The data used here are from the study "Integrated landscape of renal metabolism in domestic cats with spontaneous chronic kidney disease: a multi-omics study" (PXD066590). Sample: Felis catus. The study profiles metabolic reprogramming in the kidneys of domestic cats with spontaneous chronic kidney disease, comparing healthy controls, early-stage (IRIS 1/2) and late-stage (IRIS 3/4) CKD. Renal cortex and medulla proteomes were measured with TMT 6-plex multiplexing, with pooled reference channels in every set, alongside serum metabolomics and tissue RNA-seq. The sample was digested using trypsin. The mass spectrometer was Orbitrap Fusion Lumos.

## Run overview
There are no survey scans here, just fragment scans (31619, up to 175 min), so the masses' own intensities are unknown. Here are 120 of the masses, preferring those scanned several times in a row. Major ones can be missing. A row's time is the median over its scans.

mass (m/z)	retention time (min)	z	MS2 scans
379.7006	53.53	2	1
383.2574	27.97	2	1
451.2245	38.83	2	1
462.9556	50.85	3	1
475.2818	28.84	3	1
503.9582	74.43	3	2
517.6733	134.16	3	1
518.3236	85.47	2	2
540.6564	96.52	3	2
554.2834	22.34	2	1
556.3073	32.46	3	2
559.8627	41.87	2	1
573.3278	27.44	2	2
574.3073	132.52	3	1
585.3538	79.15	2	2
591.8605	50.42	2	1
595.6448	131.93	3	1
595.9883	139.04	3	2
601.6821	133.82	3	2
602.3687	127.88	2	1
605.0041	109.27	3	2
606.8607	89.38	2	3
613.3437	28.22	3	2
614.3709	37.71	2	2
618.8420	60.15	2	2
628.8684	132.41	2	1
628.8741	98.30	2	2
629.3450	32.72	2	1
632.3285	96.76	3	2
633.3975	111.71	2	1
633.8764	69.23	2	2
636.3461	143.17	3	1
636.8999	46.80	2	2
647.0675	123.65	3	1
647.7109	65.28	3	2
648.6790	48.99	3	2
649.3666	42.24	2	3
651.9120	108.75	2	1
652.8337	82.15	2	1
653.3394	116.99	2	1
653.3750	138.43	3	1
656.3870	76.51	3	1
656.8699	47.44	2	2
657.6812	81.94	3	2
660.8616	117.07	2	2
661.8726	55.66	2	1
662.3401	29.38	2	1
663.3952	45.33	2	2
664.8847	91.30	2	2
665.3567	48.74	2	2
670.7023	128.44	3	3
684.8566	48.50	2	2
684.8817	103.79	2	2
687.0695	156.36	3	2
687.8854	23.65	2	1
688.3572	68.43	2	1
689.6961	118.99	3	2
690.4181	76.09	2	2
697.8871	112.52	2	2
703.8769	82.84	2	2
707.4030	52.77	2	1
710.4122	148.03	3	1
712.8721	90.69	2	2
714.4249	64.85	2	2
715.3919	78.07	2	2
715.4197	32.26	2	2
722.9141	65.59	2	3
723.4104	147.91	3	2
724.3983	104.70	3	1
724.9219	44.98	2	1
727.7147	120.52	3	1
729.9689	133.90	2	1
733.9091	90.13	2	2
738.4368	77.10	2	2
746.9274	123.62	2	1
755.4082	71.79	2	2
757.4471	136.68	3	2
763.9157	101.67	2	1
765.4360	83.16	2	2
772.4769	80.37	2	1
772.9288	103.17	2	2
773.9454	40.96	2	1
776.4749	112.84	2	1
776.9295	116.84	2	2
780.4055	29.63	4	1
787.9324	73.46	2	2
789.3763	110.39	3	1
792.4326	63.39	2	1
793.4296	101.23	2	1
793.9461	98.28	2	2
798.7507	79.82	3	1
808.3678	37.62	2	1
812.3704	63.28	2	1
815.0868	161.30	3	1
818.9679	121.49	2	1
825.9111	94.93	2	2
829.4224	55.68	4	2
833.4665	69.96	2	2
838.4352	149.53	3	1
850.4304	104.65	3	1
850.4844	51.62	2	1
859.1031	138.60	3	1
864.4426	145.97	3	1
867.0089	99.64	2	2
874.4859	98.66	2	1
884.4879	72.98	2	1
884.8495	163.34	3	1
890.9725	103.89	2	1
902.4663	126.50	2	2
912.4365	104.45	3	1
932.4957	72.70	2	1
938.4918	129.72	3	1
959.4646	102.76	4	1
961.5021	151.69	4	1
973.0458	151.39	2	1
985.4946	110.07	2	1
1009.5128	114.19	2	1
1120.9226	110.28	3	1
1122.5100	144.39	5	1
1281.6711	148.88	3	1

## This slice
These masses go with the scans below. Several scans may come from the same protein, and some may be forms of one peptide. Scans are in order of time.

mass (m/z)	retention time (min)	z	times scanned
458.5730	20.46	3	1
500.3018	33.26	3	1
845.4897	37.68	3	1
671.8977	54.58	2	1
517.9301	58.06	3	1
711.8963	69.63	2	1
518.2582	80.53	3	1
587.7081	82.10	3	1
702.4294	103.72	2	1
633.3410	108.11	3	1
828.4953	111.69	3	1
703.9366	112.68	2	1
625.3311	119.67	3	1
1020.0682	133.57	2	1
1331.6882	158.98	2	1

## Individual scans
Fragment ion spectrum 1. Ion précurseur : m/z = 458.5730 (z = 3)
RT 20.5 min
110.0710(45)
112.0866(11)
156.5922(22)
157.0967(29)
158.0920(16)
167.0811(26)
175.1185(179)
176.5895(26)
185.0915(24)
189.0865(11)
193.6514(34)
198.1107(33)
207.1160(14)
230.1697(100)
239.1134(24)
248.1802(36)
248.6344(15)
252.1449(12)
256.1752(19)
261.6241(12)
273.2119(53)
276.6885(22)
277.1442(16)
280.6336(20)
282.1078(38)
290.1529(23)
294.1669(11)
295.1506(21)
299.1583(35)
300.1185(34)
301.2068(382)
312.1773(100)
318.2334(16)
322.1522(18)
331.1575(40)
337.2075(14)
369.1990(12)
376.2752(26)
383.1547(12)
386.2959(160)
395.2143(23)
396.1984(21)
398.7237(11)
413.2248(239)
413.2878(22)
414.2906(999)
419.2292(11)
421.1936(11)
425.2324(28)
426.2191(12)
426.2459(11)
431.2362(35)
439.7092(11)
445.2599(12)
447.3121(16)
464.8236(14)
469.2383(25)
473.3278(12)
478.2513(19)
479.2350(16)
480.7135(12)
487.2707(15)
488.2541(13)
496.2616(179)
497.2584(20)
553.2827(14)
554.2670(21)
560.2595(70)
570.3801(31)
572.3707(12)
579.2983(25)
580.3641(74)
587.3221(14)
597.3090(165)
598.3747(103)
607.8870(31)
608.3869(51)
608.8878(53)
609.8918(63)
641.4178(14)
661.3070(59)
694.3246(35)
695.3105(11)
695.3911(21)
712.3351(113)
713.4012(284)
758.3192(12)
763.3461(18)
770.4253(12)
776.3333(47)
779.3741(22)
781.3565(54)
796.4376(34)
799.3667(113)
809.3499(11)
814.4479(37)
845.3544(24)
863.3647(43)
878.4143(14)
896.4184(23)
Assignments: 175.1185 [y1]; 312.1773 [y2]; 156.5922 [y2++]; 413.2248 [y3]; 207.1160 [y3++]; 560.2595 [y4]; 280.6336 [y4++]; 661.3070 [y5]; 331.1575 [y5++]; 776.3333 [y6]; 863.3647 [y7]; 480.7135 [y8++]; 301.2068 [b1]; 414.2906 [b2]; 598.3747 [b4]; 713.4012 [b5]; 814.4479 [b6]; 158.0920 [y1-NH3]; 294.1669 [y2-H2O]; 295.1506 [y2-NH3]; 395.2143 [y3-H2O]; 396.1984 [y3-NH3]; 198.1107 [y3-H2O++]; 496.2616 [y4-CH4SO]; 248.6344 [y4-CH4SO++]; 597.3090 [y5-CH4SO]; 299.1583 [y5-CH4SO++]; 322.1522 [y5-H2O++]; 712.3351 [y6-CH4SO]; 758.3192 [y6-H2O]; 799.3667 [y7-CH4SO]; 845.3544 [y7-H2O]; 896.4184 [y8-CH4SO]; 580.3641 [b4-H2O]; 695.3911 [b5-H2O]; 796.4376 [b6-H2O]; 273.2119 [a1]; 386.2959 [a2]; 570.3801 [a4]; 157.0967 [int(PS-CO)]; 167.0811 [int(PS-H2O)]; 185.0915 [int(PS)]; 239.1134 [int(TH)]; 282.1078 [int(PSD-H2O)]; 300.1185 [int(PSD)]; 110.0710 [imm(H)]; 112.0866 [imm(R-NH3)]; 230.1697 [whole tag]
Candidate sequences:
1. (tmt)-AIPSDTM(ox)THR - almost certain
Source protein: Inter-alpha-trypsin inhibitor heavy chain 4 (ITIH4, A0ABI7XZM6)

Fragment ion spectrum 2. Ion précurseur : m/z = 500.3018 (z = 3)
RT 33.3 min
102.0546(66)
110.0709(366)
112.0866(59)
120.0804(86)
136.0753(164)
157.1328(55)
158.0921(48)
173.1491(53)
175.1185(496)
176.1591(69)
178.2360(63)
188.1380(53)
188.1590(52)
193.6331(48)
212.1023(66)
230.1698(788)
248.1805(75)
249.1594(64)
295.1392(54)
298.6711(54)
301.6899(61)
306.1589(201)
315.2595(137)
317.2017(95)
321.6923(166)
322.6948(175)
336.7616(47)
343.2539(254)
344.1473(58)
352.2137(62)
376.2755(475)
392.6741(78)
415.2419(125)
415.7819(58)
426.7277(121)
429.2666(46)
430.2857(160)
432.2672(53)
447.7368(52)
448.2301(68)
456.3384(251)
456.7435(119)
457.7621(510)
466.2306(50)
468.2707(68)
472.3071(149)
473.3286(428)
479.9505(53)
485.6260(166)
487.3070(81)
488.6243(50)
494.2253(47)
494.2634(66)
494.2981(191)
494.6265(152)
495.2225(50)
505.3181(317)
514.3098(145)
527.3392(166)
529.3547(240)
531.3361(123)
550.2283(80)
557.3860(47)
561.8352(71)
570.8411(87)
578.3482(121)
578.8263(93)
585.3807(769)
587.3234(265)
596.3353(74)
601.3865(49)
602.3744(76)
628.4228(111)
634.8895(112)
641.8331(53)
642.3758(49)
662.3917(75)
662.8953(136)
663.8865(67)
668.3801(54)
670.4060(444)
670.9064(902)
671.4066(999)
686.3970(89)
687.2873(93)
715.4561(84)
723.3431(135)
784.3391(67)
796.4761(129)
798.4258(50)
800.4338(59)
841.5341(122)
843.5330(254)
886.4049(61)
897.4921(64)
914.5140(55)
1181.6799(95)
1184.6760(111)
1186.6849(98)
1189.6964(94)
Assignments: 175.1185 [y1]; 432.2672 [y3]; 531.3361 [y4]; 602.3744 [y5]; 301.6899 [y5++]; 352.2137 [y6++]; 914.5140 [y8]; 457.7621 [y8++]; 578.8263 [y10++]; 343.2539 [b1]; 456.3384 [b2]; 585.3807 [b3]; 796.4761 [b5]; 662.8953 [b10++]; 158.0921 [y1-NH3]; 415.2419 [y3-NH3]; 514.3098 [y4-NH3]; 686.3970 [y6-NH3]; 800.4338 [y7-NH3]; 897.4921 [y8-NH3]; 315.2595 [a1]; 557.3860 [a3]; 494.2981 [p-H2O+++]; 494.6265 [p-NH3+++]; 102.0546 [imm(E)]; 112.0866 [imm(R-NH3)]; 230.1698 [whole tag]
Candidate sequences:
1. (tmt)-LIEPNTAVTRR - almost certain
Source protein: 4-hydroxy-2-oxoglutarate aldolase 1 (HOGA1, A0ABI7Y8B5)

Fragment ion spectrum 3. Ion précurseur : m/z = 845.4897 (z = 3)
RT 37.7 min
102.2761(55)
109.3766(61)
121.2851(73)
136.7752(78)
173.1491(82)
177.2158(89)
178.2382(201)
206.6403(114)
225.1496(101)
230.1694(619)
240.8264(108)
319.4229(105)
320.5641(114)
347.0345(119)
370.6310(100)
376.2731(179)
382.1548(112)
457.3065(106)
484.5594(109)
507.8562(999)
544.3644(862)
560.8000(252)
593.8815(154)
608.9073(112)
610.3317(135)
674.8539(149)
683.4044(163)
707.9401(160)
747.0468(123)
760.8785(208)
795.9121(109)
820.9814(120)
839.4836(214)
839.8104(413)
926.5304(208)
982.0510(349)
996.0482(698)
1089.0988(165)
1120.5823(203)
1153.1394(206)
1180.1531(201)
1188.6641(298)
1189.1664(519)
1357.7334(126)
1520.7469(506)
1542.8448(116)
Assignments: 376.2731 [y1]; 544.3644 [y3]; 507.8562 [y5++]; 593.8815 [y7++]; 707.9401 [y9++]; 820.9814 [y11++]; 926.5304 [y13++]; 457.3065 [b2]; 683.4044 [b4]; 1120.5823 [b8]; 560.8000 [b8++]; 610.3317 [b9++]; 674.8539 [b10++]; 1520.7469 [b12]; 760.8785 [b12++]; 996.0482 [b14++]; 982.0510 [y14-H2O++]; 839.4836 [p-H2O+++]; 839.8104 [p-NH3+++]; 230.1694 [whole tag]
Candidate sequences:
1. (tmt)-ARPEPNPEVEGDLK(tmt)PAK(tmt) - almost certain
Source protein: NADH dehydrogenase [ubiquinone] 1 alpha subcomplex subunit 8 (NDUFA8, A0ABI7XNX2)

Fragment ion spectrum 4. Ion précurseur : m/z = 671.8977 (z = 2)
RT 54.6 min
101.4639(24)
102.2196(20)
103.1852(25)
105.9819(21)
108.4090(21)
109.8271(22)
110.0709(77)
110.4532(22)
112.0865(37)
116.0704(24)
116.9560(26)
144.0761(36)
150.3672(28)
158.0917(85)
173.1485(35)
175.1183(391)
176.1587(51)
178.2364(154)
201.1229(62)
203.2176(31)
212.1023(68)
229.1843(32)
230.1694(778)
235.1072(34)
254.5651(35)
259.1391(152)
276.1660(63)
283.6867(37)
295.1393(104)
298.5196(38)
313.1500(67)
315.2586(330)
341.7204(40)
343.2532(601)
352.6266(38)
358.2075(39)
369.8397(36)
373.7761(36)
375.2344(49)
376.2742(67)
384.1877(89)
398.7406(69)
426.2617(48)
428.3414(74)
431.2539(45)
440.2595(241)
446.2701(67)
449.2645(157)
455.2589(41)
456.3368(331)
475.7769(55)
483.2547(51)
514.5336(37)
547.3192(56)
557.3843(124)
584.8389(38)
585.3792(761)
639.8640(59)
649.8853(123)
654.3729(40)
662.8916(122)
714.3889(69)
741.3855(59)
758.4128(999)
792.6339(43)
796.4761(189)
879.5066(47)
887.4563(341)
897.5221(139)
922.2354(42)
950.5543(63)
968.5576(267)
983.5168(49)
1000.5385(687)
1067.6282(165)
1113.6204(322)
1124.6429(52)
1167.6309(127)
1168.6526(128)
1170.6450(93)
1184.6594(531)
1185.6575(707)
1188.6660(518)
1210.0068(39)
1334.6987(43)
Relative to scan 2, this peptide measures about 156.10 Da lighter. The peaks in common include scan 2's b1, b2, b3, b5 and y1. Shifted by that mass: scan 2's y3 to 276.1660 (y2 here), y4 to 375.2344 (y3 here), y5 to 446.2701 (y4 here), y8 to 758.4128 (y7 here).
Assignments: 175.1183 [y1]; 276.1660 [y2]; 375.2344 [y3]; 446.2701 [y4]; 547.3192 [y5]; 758.4128 [y7]; 887.4563 [y8]; 1000.5385 [y9]; 343.2532 [b1]; 456.3368 [b2]; 585.3792 [b3]; 796.4761 [b5]; 897.5221 [b6]; 968.5576 [b7]; 1067.6282 [b8]; 158.0917 [y1-NH3]; 259.1391 [y2-NH3]; 358.2075 [y3-NH3]; 741.3855 [y7-NH3]; 983.5168 [y9-NH3]; 879.5066 [b6-H2O]; 950.5543 [b7-H2O]; 315.2586 [a1]; 428.3414 [a2]; 557.3843 [a3]; 662.8916 [p-H2O++]; 201.1229 [int(VT)]; 212.1023 [int(PN)]; 295.1393 [int(PNT-H2O)]; 313.1500 [int(PNT)]; 384.1877 [int(PNTA)]; 483.2547 [int(PNTAV)]; 112.0865 [imm(R-NH3)]; 230.1694 [whole tag]
Candidate sequences:
1. (tmt)-LIEPNTAVTR - almost certain
Source protein: 4-hydroxy-2-oxoglutarate aldolase 1 (HOGA1, A0ABI7Y8B5)

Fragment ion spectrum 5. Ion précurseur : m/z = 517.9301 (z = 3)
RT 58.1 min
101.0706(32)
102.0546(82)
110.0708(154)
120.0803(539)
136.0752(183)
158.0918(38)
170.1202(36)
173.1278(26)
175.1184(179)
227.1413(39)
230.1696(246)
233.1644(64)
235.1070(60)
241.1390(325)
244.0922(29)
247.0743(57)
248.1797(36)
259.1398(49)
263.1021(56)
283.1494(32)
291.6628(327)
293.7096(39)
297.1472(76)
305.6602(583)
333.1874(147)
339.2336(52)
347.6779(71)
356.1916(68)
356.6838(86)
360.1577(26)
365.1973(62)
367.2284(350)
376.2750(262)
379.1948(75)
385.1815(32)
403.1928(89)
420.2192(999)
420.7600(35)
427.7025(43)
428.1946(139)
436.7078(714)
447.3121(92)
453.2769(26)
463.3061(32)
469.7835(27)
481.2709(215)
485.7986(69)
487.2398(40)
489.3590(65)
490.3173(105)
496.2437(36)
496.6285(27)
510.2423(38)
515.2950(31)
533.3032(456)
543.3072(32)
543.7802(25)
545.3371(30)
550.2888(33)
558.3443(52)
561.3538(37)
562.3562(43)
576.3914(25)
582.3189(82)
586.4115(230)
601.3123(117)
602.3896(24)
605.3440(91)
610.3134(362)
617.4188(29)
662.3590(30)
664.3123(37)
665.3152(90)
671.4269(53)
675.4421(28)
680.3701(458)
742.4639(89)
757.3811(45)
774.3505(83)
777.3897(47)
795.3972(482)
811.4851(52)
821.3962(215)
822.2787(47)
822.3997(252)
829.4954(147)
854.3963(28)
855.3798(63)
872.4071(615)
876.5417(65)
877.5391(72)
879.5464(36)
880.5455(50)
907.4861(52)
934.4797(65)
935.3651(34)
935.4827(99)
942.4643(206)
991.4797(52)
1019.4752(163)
Assignments: 175.1184 [y1]; 333.1874 [y3]; 420.2192 [y4]; 533.3032 [y5]; 680.3701 [y6]; 795.3972 [y7]; 942.4643 [y8]; 367.2284 [b1]; 481.2709 [b2]; 241.1390 [b2++]; 610.3134 [b3]; 305.6602 [b3++]; 757.3811 [b4]; 379.1948 [b4++]; 872.4071 [b5]; 436.7078 [b5++]; 1019.4752 [b6]; 510.2423 [b6++]; 158.0918 [y1-NH3]; 259.1398 [y2-NH3]; 403.1928 [y4-NH3]; 515.2950 [y5-H2O]; 662.3590 [y6-H2O]; 777.3897 [y7-H2O]; 297.1472 [b3-NH3++]; 854.3963 [b5-H2O]; 855.3798 [b5-NH3]; 427.7025 [b5-H2O++]; 428.1946 [b5-NH3++]; 339.2336 [a1]; 453.2769 [a2]; 582.3189 [a3]; 991.4797 [a6]; 235.1070 [int(FD-CO)]; 244.0922 [int(NE)]; 263.1021 [int(FD)]; 102.0546 [imm(E)]; 110.0708 [imm(H)]; 120.0803 [imm(F)]; 230.1696 [whole tag]
Candidate sequences:
1. (tmt)-HNEFDFISGTR - almost certain
Source protein: 3'-phosphoadenosine 5'-phosphosulfate synthase 2 (PAPSS2, A0ABI7WD07)

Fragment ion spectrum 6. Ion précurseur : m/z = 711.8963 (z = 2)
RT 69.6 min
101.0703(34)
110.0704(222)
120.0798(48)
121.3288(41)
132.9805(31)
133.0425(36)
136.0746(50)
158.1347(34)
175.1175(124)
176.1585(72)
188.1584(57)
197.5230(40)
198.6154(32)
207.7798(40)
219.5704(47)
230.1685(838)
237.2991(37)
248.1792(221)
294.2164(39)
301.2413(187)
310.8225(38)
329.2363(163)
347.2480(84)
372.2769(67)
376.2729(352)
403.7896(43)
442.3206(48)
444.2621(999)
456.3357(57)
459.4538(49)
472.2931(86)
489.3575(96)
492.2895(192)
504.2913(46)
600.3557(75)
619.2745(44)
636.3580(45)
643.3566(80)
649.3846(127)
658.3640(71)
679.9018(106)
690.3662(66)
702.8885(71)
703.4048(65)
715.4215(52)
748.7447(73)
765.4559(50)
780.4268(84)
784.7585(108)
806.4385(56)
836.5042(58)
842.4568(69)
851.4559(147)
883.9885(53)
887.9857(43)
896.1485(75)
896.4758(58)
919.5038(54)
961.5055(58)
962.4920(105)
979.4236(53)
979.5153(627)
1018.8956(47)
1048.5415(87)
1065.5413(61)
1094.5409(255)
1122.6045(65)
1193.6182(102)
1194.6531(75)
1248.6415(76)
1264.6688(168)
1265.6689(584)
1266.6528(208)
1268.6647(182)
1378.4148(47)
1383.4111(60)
Assignments: 376.2729 [y1]; 489.3575 [y2]; 649.3846 [y3]; 780.4268 [y4]; 851.4559 [y5]; 979.5153 [y6]; 1094.5409 [y7]; 329.2363 [b1]; 444.2621 [b2]; 643.3566 [b4]; 962.4920 [y6-NH3]; 301.2413 [a1]; 702.8885 [p-H2O++]; 101.0703 [imm(Q)]; 133.0425 [imm(C(cam))]; 230.1685 [whole tag]
Candidate sequences:
1. (tmt)-VN(deam)QAMC(cam)LK(tmt) - almost certain
Source protein: L-gulonate 3-dehydrogenase (CRYL1, A0ABI7YSW0)

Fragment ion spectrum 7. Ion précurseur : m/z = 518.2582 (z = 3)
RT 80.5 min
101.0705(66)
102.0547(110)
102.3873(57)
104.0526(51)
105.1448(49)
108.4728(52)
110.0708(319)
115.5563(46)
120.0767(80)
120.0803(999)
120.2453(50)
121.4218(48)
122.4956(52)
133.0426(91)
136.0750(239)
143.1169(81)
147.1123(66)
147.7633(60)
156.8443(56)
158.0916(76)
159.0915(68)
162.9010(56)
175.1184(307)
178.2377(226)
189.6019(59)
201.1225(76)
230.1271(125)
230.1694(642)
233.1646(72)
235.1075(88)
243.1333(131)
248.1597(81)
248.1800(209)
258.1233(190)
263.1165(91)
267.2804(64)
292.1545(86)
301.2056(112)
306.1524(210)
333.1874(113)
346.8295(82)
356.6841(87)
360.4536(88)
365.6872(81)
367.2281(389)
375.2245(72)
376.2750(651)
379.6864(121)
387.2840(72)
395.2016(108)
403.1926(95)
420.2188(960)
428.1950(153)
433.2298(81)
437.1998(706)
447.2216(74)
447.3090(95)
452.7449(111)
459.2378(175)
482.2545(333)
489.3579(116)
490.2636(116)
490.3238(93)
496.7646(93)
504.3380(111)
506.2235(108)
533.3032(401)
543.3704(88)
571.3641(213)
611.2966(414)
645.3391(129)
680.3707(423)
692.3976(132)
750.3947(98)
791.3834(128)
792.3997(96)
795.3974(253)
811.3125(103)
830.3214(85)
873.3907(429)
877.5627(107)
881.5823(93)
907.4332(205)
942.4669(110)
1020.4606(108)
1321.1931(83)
Against scan 5, this peptide measures about 0.98 Da heavier. Shared peaks include that scan's b1, y1, y3, y4, y5, y6, y7 and y8. Shifted by that mass, divided by the ion's charge: that scan's b2 to 482.2545, b3 to 611.2966, b3++ to 306.1524, b4++ to 379.6864, b5 to 873.3907.
Assignments: 175.1184 [y1]; 333.1874 [y3]; 420.2188 [y4]; 533.3032 [y5]; 680.3707 [y6]; 795.3974 [y7]; 942.4669 [y8]; 367.2281 [b1]; 482.2545 [b2]; 611.2966 [b3]; 306.1524 [b3++]; 379.6864 [b4++]; 873.3907 [b5]; 437.1998 [b5++]; 1020.4606 [b6]; 158.0916 [y1-NH3]; 403.1926 [y4-NH3]; 428.1950 [b5-H2O++]; 201.1225 [int(IS)]; 102.0547 [imm(E)]; 110.0708 [imm(H)]; 120.0803 [imm(F)]; 230.1694 [whole tag]
Candidate sequences:
1. (tmt)-HN(deam)EFDFISGTR - almost certain
Source protein: 3'-phosphoadenosine 5'-phosphosulfate synthase 2 (PAPSS2, A0ABI7WD07)

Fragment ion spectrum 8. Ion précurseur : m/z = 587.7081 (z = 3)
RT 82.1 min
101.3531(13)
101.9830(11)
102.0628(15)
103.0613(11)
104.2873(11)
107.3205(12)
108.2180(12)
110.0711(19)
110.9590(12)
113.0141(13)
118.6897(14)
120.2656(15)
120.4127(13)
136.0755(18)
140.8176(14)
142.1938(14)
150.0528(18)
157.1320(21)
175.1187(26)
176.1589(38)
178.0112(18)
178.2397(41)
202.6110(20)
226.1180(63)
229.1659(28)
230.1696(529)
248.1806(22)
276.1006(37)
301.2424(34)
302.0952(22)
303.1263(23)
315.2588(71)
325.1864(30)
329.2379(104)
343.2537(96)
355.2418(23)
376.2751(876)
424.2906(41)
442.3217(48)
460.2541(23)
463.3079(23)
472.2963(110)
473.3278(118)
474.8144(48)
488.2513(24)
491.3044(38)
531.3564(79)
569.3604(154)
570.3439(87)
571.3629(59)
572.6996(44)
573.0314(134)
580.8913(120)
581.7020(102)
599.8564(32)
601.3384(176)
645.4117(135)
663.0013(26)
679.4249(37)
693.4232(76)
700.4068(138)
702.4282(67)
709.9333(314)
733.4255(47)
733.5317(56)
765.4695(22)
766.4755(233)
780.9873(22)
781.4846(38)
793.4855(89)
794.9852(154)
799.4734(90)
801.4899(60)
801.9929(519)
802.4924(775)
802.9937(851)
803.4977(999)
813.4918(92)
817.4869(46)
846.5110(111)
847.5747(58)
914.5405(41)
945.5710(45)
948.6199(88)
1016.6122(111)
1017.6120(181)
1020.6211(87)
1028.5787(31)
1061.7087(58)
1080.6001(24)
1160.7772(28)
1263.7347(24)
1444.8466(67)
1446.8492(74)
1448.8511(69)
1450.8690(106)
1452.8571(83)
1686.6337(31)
Assignments: 376.2751 [y1]; 733.5317 [y2]; 847.5747 [y3]; 424.2906 [y3++]; 948.6199 [y4]; 474.8144 [y4++]; 1061.7087 [y5]; 531.3564 [y5++]; 1160.7772 [y6]; 580.8913 [y6++]; 645.4117 [y7++]; 709.9333 [y8++]; 343.2537 [b1]; 472.2963 [b2]; 601.3384 [b3]; 700.4068 [b4]; 813.4918 [b5]; 914.5405 [b6]; 1028.5787 [b7]; 693.4232 [b8++]; 315.2588 [a1]; 581.7020 [p-H2O+++]; 230.1696 [whole tag]
Candidate sequences:
1. (tmt)-LEEVLTNK(tmt)K(tmt) - almost certain
Source protein: Glutathione-dependent dehydroascorbate reductase (GSTO1, A0ABI7VZB1)

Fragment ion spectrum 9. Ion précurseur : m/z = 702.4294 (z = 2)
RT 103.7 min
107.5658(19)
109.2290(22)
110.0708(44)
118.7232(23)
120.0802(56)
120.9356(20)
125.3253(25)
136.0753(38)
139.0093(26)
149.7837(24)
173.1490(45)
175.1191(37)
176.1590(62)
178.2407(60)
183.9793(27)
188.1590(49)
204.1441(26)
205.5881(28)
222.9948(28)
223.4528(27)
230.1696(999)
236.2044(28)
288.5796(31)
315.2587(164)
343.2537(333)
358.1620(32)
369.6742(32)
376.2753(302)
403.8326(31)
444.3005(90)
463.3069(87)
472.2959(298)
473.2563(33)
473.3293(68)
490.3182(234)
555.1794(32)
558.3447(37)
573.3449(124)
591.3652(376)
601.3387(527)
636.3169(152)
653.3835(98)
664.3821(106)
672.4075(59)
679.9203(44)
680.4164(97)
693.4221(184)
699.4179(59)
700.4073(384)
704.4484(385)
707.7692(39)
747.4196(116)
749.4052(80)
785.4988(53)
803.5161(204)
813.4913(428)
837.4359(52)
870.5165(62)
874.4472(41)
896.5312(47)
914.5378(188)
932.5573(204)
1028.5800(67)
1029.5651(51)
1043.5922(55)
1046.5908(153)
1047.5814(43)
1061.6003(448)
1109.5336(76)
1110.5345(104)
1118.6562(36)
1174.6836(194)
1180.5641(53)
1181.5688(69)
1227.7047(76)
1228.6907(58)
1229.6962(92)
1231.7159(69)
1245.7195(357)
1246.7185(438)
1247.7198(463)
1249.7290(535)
Compared with scan 8, the neutral mass is about 357.26 Da lighter. Recurring here: that scan's b1, b2, b3, b4, b5, b6, b7 and y1. Moved by the same mass: scan 8's y3 to 490.3182 (y2 here), y4 to 591.3652 (y3 here), y5 to 704.4484 (y4 here), y6 to 803.5161 (y5 here).
Assignments: 376.2753 [y1]; 490.3182 [y2]; 591.3652 [y3]; 704.4484 [y4]; 803.5161 [y5]; 932.5573 [y6]; 1061.6003 [y7]; 343.2537 [b1]; 472.2959 [b2]; 601.3387 [b3]; 700.4073 [b4]; 813.4913 [b5]; 914.5378 [b6]; 1028.5800 [b7]; 1043.5922 [y7-H2O]; 896.5312 [b6-H2O]; 315.2587 [a1]; 444.3005 [a2]; 573.3449 [a3]; 672.4075 [a4]; 785.4988 [a5]; 693.4221 [p-H2O++]; 358.1620 [int(EEV)]; 230.1696 [whole tag]
Candidate sequences:
1. (tmt)-LEEVLTNK(tmt) - almost certain
Source protein: Glutathione-dependent dehydroascorbate reductase (GSTO1, A0ABI7VZB1)

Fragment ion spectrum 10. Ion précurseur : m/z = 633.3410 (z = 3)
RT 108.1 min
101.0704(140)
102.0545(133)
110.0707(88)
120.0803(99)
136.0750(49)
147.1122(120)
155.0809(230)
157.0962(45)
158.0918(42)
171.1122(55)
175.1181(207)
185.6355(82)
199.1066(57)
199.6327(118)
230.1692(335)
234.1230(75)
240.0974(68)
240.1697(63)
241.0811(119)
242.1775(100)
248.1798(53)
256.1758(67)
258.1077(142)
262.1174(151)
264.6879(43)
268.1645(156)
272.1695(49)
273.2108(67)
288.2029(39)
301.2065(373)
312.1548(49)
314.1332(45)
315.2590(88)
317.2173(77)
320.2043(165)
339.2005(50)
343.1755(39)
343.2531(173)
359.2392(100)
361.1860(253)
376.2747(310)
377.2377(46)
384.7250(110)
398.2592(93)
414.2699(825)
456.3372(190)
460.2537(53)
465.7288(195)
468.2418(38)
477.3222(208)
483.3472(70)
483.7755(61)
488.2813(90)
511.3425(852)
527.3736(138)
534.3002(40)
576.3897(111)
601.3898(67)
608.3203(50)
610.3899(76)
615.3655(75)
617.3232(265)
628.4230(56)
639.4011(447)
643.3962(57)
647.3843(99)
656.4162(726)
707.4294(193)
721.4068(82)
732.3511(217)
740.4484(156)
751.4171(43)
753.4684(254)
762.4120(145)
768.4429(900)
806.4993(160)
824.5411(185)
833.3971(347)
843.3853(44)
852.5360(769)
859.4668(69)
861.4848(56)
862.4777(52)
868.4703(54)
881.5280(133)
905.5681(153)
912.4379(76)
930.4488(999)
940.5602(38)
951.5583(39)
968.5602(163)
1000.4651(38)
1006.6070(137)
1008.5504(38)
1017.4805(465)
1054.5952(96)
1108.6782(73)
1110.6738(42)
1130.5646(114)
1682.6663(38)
Assignments: 175.1181 [y1]; 288.2029 [y2]; 359.2392 [y3]; 488.2813 [y4]; 617.3232 [y5]; 732.3511 [y6]; 833.3971 [y7]; 930.4488 [y8]; 465.7288 [y8++]; 1017.4805 [y9]; 1130.5646 [y10]; 301.2065 [b1]; 398.2592 [b2]; 511.3425 [b3]; 639.4011 [b4]; 768.4429 [b5]; 881.5280 [b6]; 968.5602 [b7]; 158.0918 [y1-NH3]; 912.4379 [y8-H2O]; 751.4171 [b5-NH3]; 273.2108 [a1]; 483.3472 [a3]; 740.4484 [a5]; 940.5602 [a7]; 314.1332 [int(PTD)]; 339.2005 [int(PLQ)]; 468.2418 [int(PLQE)]; 101.0704 [imm(Q)]; 102.0545 [imm(E)]; 230.1692 [whole tag]
Candidate sequences:
1. (tmt)-APLQELSPTDEEALR - almost certain
Source protein: 4-hydroxy-2-oxoglutarate aldolase 1 (HOGA1, A0ABI7Y8B5)

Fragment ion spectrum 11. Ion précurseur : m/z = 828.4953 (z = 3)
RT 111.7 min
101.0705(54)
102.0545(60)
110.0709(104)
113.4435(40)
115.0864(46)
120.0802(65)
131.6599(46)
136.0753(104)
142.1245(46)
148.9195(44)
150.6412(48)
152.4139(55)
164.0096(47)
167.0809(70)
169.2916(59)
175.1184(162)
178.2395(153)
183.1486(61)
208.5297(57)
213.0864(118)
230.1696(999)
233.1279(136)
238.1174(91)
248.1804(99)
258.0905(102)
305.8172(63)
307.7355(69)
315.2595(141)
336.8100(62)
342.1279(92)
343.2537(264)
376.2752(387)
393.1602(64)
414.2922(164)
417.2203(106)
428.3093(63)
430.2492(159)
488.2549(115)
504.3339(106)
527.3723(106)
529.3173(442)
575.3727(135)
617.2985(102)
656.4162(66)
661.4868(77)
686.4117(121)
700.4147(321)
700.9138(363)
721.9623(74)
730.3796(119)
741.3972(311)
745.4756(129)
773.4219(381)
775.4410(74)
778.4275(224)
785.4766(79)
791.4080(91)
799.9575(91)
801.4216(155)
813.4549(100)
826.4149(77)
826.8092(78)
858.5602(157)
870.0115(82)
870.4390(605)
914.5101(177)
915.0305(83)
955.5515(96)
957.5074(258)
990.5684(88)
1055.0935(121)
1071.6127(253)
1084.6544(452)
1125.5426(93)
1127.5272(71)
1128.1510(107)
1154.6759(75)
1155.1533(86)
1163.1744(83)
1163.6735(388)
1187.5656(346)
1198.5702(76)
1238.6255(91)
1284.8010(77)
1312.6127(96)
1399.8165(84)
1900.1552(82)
Assignments: 376.2752 [y1]; 504.3339 [y2]; 575.3727 [y3]; 745.4756 [y5]; 858.5602 [y6]; 1084.6544 [y8]; 785.4766 [y10++]; 343.2537 [b1]; 414.2922 [b2]; 527.3723 [b3]; 656.4162 [b4]; 914.5101 [b6]; 1399.8165 [b8]; 700.4147 [b8++]; 813.4549 [b10++]; 870.0115 [b11++]; 990.5684 [b14++]; 315.2595 [a1]; 101.0705 [imm(Q)]; 102.0545 [imm(E)]; 230.1696 [whole tag]; 700.9138 [b8++ isotope]
Candidate sequences:
1. (tmt)-LALEEEQK(tmt)PELGLAQK(tmt) - almost certain
Source protein: Sodium-dependent phosphate transport protein 2A (SLC34A1, A0ABI7YBR4)

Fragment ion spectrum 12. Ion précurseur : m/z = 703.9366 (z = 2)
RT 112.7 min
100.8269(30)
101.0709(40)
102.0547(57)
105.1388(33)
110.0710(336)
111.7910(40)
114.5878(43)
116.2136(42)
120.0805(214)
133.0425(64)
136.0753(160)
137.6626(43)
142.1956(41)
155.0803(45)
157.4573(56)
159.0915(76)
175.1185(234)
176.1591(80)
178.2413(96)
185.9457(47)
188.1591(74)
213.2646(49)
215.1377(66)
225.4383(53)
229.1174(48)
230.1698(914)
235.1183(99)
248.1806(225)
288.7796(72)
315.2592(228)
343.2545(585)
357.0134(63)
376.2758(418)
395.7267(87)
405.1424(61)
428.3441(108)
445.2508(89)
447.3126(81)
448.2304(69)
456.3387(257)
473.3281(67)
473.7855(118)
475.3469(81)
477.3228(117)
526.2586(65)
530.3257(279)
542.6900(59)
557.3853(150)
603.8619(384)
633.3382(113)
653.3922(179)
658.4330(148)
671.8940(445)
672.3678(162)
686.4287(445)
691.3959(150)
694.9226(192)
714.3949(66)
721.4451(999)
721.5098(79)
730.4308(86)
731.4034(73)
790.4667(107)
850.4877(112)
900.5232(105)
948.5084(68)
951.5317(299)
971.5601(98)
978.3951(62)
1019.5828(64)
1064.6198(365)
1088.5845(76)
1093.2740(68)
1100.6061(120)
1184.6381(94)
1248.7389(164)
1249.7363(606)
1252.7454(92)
Assignments: 376.2758 [y1]; 477.3228 [y2]; 721.4451 [y4]; 850.4877 [y5]; 951.5317 [y6]; 1064.6198 [y7]; 343.2545 [b1]; 456.3387 [b2]; 557.3853 [b3]; 686.4287 [b4]; 315.2592 [a1]; 428.3441 [a2]; 658.4330 [a4]; 102.0547 [imm(E)]; 120.0805 [imm(F)]; 230.1698 [whole tag]
Candidate sequences:
1. (tmt)-IITEPFTK(tmt) - almost certain
Source protein: Sodium-dependent phosphate transport protein 2A (SLC34A1, A0ABI7YBR4)

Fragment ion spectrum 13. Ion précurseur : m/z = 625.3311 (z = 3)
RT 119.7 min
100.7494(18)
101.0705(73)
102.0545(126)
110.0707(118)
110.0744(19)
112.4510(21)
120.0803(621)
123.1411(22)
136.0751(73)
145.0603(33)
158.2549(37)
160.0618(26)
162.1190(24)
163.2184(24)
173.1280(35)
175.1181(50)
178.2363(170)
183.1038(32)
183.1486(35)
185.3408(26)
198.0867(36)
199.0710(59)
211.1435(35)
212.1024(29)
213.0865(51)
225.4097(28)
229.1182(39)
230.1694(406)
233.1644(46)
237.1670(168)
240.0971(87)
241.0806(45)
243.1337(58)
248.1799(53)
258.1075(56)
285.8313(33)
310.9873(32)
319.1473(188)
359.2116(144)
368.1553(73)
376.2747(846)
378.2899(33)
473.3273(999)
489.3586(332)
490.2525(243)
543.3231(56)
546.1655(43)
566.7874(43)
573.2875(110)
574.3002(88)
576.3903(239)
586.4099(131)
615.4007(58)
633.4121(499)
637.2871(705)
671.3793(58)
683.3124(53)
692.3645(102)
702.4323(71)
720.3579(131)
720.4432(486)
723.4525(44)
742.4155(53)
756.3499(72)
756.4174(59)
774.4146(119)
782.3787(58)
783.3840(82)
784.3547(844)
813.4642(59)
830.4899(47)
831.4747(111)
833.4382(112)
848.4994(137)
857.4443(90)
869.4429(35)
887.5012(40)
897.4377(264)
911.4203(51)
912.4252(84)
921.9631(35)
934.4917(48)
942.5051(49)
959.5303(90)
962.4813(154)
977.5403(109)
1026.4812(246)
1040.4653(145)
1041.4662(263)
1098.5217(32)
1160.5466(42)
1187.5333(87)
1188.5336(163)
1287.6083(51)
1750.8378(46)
Assignments: 376.2747 [y1]; 489.3586 [y2]; 576.3903 [y3]; 633.4121 [y4]; 720.4432 [y5]; 848.4994 [y6]; 977.5403 [y7]; 359.2116 [b1]; 490.2525 [b2]; 637.2871 [b3]; 784.3547 [b4]; 897.4377 [b5]; 1026.4812 [b6]; 615.4007 [y4-H2O]; 702.4323 [y5-H2O]; 830.4899 [y6-H2O]; 831.4747 [y6-NH3]; 959.5303 [y7-H2O]; 573.2875 [b3-CH4SO]; 720.3579 [b4-CH4SO]; 833.4382 [b5-CH4SO]; 962.4813 [b6-CH4SO]; 869.4429 [a5]; 145.0603 [int(SG)]; 240.0971 [int(EQ-H2O)]; 243.1337 [int(LE)]; 258.1075 [int(EQ)]; 101.0705 [imm(Q)]; 102.0545 [imm(E)]; 120.0803 [imm(F)]; 230.1694 [whole tag]
Candidate sequences:
1. (tmt)-EMM(ox)FLEQSGSLK(tmt) - almost certain
Source protein: L-gulonate 3-dehydrogenase (CRYL1, A0ABI7YSW0)

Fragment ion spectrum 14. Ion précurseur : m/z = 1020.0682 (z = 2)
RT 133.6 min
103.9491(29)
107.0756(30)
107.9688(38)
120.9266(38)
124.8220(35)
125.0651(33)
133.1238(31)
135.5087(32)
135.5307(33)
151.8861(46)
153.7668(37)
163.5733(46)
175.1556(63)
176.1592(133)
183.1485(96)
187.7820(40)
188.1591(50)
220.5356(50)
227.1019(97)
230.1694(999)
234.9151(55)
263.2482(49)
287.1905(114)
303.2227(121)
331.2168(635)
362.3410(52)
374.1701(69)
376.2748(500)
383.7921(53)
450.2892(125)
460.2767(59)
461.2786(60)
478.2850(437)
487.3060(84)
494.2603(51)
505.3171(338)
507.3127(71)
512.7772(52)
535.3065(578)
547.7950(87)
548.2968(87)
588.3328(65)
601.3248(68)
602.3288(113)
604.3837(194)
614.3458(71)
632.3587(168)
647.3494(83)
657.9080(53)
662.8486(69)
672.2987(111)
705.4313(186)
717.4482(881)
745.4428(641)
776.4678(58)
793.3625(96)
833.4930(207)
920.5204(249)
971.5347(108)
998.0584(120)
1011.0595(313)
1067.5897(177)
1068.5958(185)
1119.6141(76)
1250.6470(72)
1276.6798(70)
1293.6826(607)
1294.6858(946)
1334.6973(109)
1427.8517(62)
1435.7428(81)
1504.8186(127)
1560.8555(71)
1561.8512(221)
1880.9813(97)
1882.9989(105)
Assignments: 376.2748 [y1]; 505.3171 [y2]; 604.3837 [y3]; 705.4313 [y4]; 776.4678 [y5]; 833.4930 [y6]; 920.5204 [y7]; 1067.5897 [y8]; 1293.6826 [y10]; 647.3494 [y10++]; 1560.8555 [y13]; 331.2168 [b1]; 478.2850 [b2]; 535.3065 [b3]; 632.3587 [b4]; 745.4428 [b5]; 971.5347 [b7]; 487.3060 [y2-H2O]; 460.2767 [b2-H2O]; 614.3458 [b4-H2O]; 303.2227 [a1]; 450.2892 [a2]; 507.3127 [a3]; 717.4482 [a5]; 1011.0595 [p-NH3++]; 227.1019 [int(PE)]; 374.1701 [int(PEF)]; 230.1694 [whole tag]; 1068.5958 [y8 isotope]; 1294.6858 [y10 isotope]; 1561.8512 [y13 isotope]
Candidate sequences:
1. (tmt)-TFGPIPEFSGATVEK(tmt) picked at isotope +1 - almost certain
Source protein: L-gulonate 3-dehydrogenase (CRYL1, A0ABI7YSW0)

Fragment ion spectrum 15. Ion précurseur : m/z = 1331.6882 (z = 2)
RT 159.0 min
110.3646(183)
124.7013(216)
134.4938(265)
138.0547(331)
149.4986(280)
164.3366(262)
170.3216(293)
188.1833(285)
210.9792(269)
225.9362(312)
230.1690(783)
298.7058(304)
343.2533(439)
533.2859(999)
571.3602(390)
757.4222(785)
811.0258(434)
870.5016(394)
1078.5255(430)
Assignments: 533.2859 [y5]; 1078.5255 [y10]; 343.2533 [b1]; 571.3602 [b3]; 757.4222 [b5]; 870.5016 [b6]; 230.1690 [whole tag]
Candidate sequences:
1. (tmt)-LVEEGIVSPSDLDLVMSDGLGMR picked at isotope +1 - highly likely
Source protein: L-gulonate 3-dehydrogenase (CRYL1, A0ABI7YSW0)

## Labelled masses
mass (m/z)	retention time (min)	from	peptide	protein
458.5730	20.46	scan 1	(tmt)-AIPSDTM(ox)THR	ITIH4
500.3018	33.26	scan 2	(tmt)-LIEPNTAVTRR	HOGA1
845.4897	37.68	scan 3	(tmt)-ARPEPNPEVEGDLK(tmt)PAK(tmt)	NDUFA8
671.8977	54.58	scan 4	(tmt)-LIEPNTAVTR	HOGA1
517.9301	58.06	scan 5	(tmt)-HNEFDFISGTR	PAPSS2
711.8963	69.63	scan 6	(tmt)-VN(deam)QAMC(cam)LK(tmt)	CRYL1
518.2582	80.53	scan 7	(tmt)-HN(deam)EFDFISGTR	PAPSS2
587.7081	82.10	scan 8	(tmt)-LEEVLTNK(tmt)K(tmt)	GSTO1
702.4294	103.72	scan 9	(tmt)-LEEVLTNK(tmt)	GSTO1
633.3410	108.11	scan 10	(tmt)-APLQELSPTDEEALR	HOGA1
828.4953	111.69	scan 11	(tmt)-LALEEEQK(tmt)PELGLAQK(tmt)	SLC34A1
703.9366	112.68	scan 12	(tmt)-IITEPFTK(tmt)	SLC34A1
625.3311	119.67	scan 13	(tmt)-EMM(ox)FLEQSGSLK(tmt)	CRYL1
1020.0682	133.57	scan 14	(tmt)-TFGPIPEFSGATVEK(tmt) picked at isotope +1	CRYL1
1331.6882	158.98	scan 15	(tmt)-LVEEGIVSPSDLDLVMSDGLGMR picked at isotope +1	CRYL1

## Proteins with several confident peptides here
- Scans 2, 4 and 10: 3 peptides of 4-hydroxy-2-oxoglutarate aldolase 1 (HOGA1, A0ABI7Y8B5). These scans cover residues 109-119 and 141-155 of its 164 residues.
- Scans 6, 13, 14 and 15: 4 peptides of L-gulonate 3-dehydrogenase (CRYL1, A0ABI7YSW0). These scans cover residues 52-63, 209-231 and 265-287 of its 319 residues.
- Scans 8 and 9: 2 peptides of Glutathione-dependent dehydroascorbate reductase (GSTO1, A0ABI7VZB1). These scans cover residues 228-236 of its 316 residues.
- Scans 11 and 12: 2 peptides of Sodium-dependent phosphate transport protein 2A (SLC34A1, A0ABI7YBR4). These scans cover residues 78-93 and 269-276 of its 639 residues.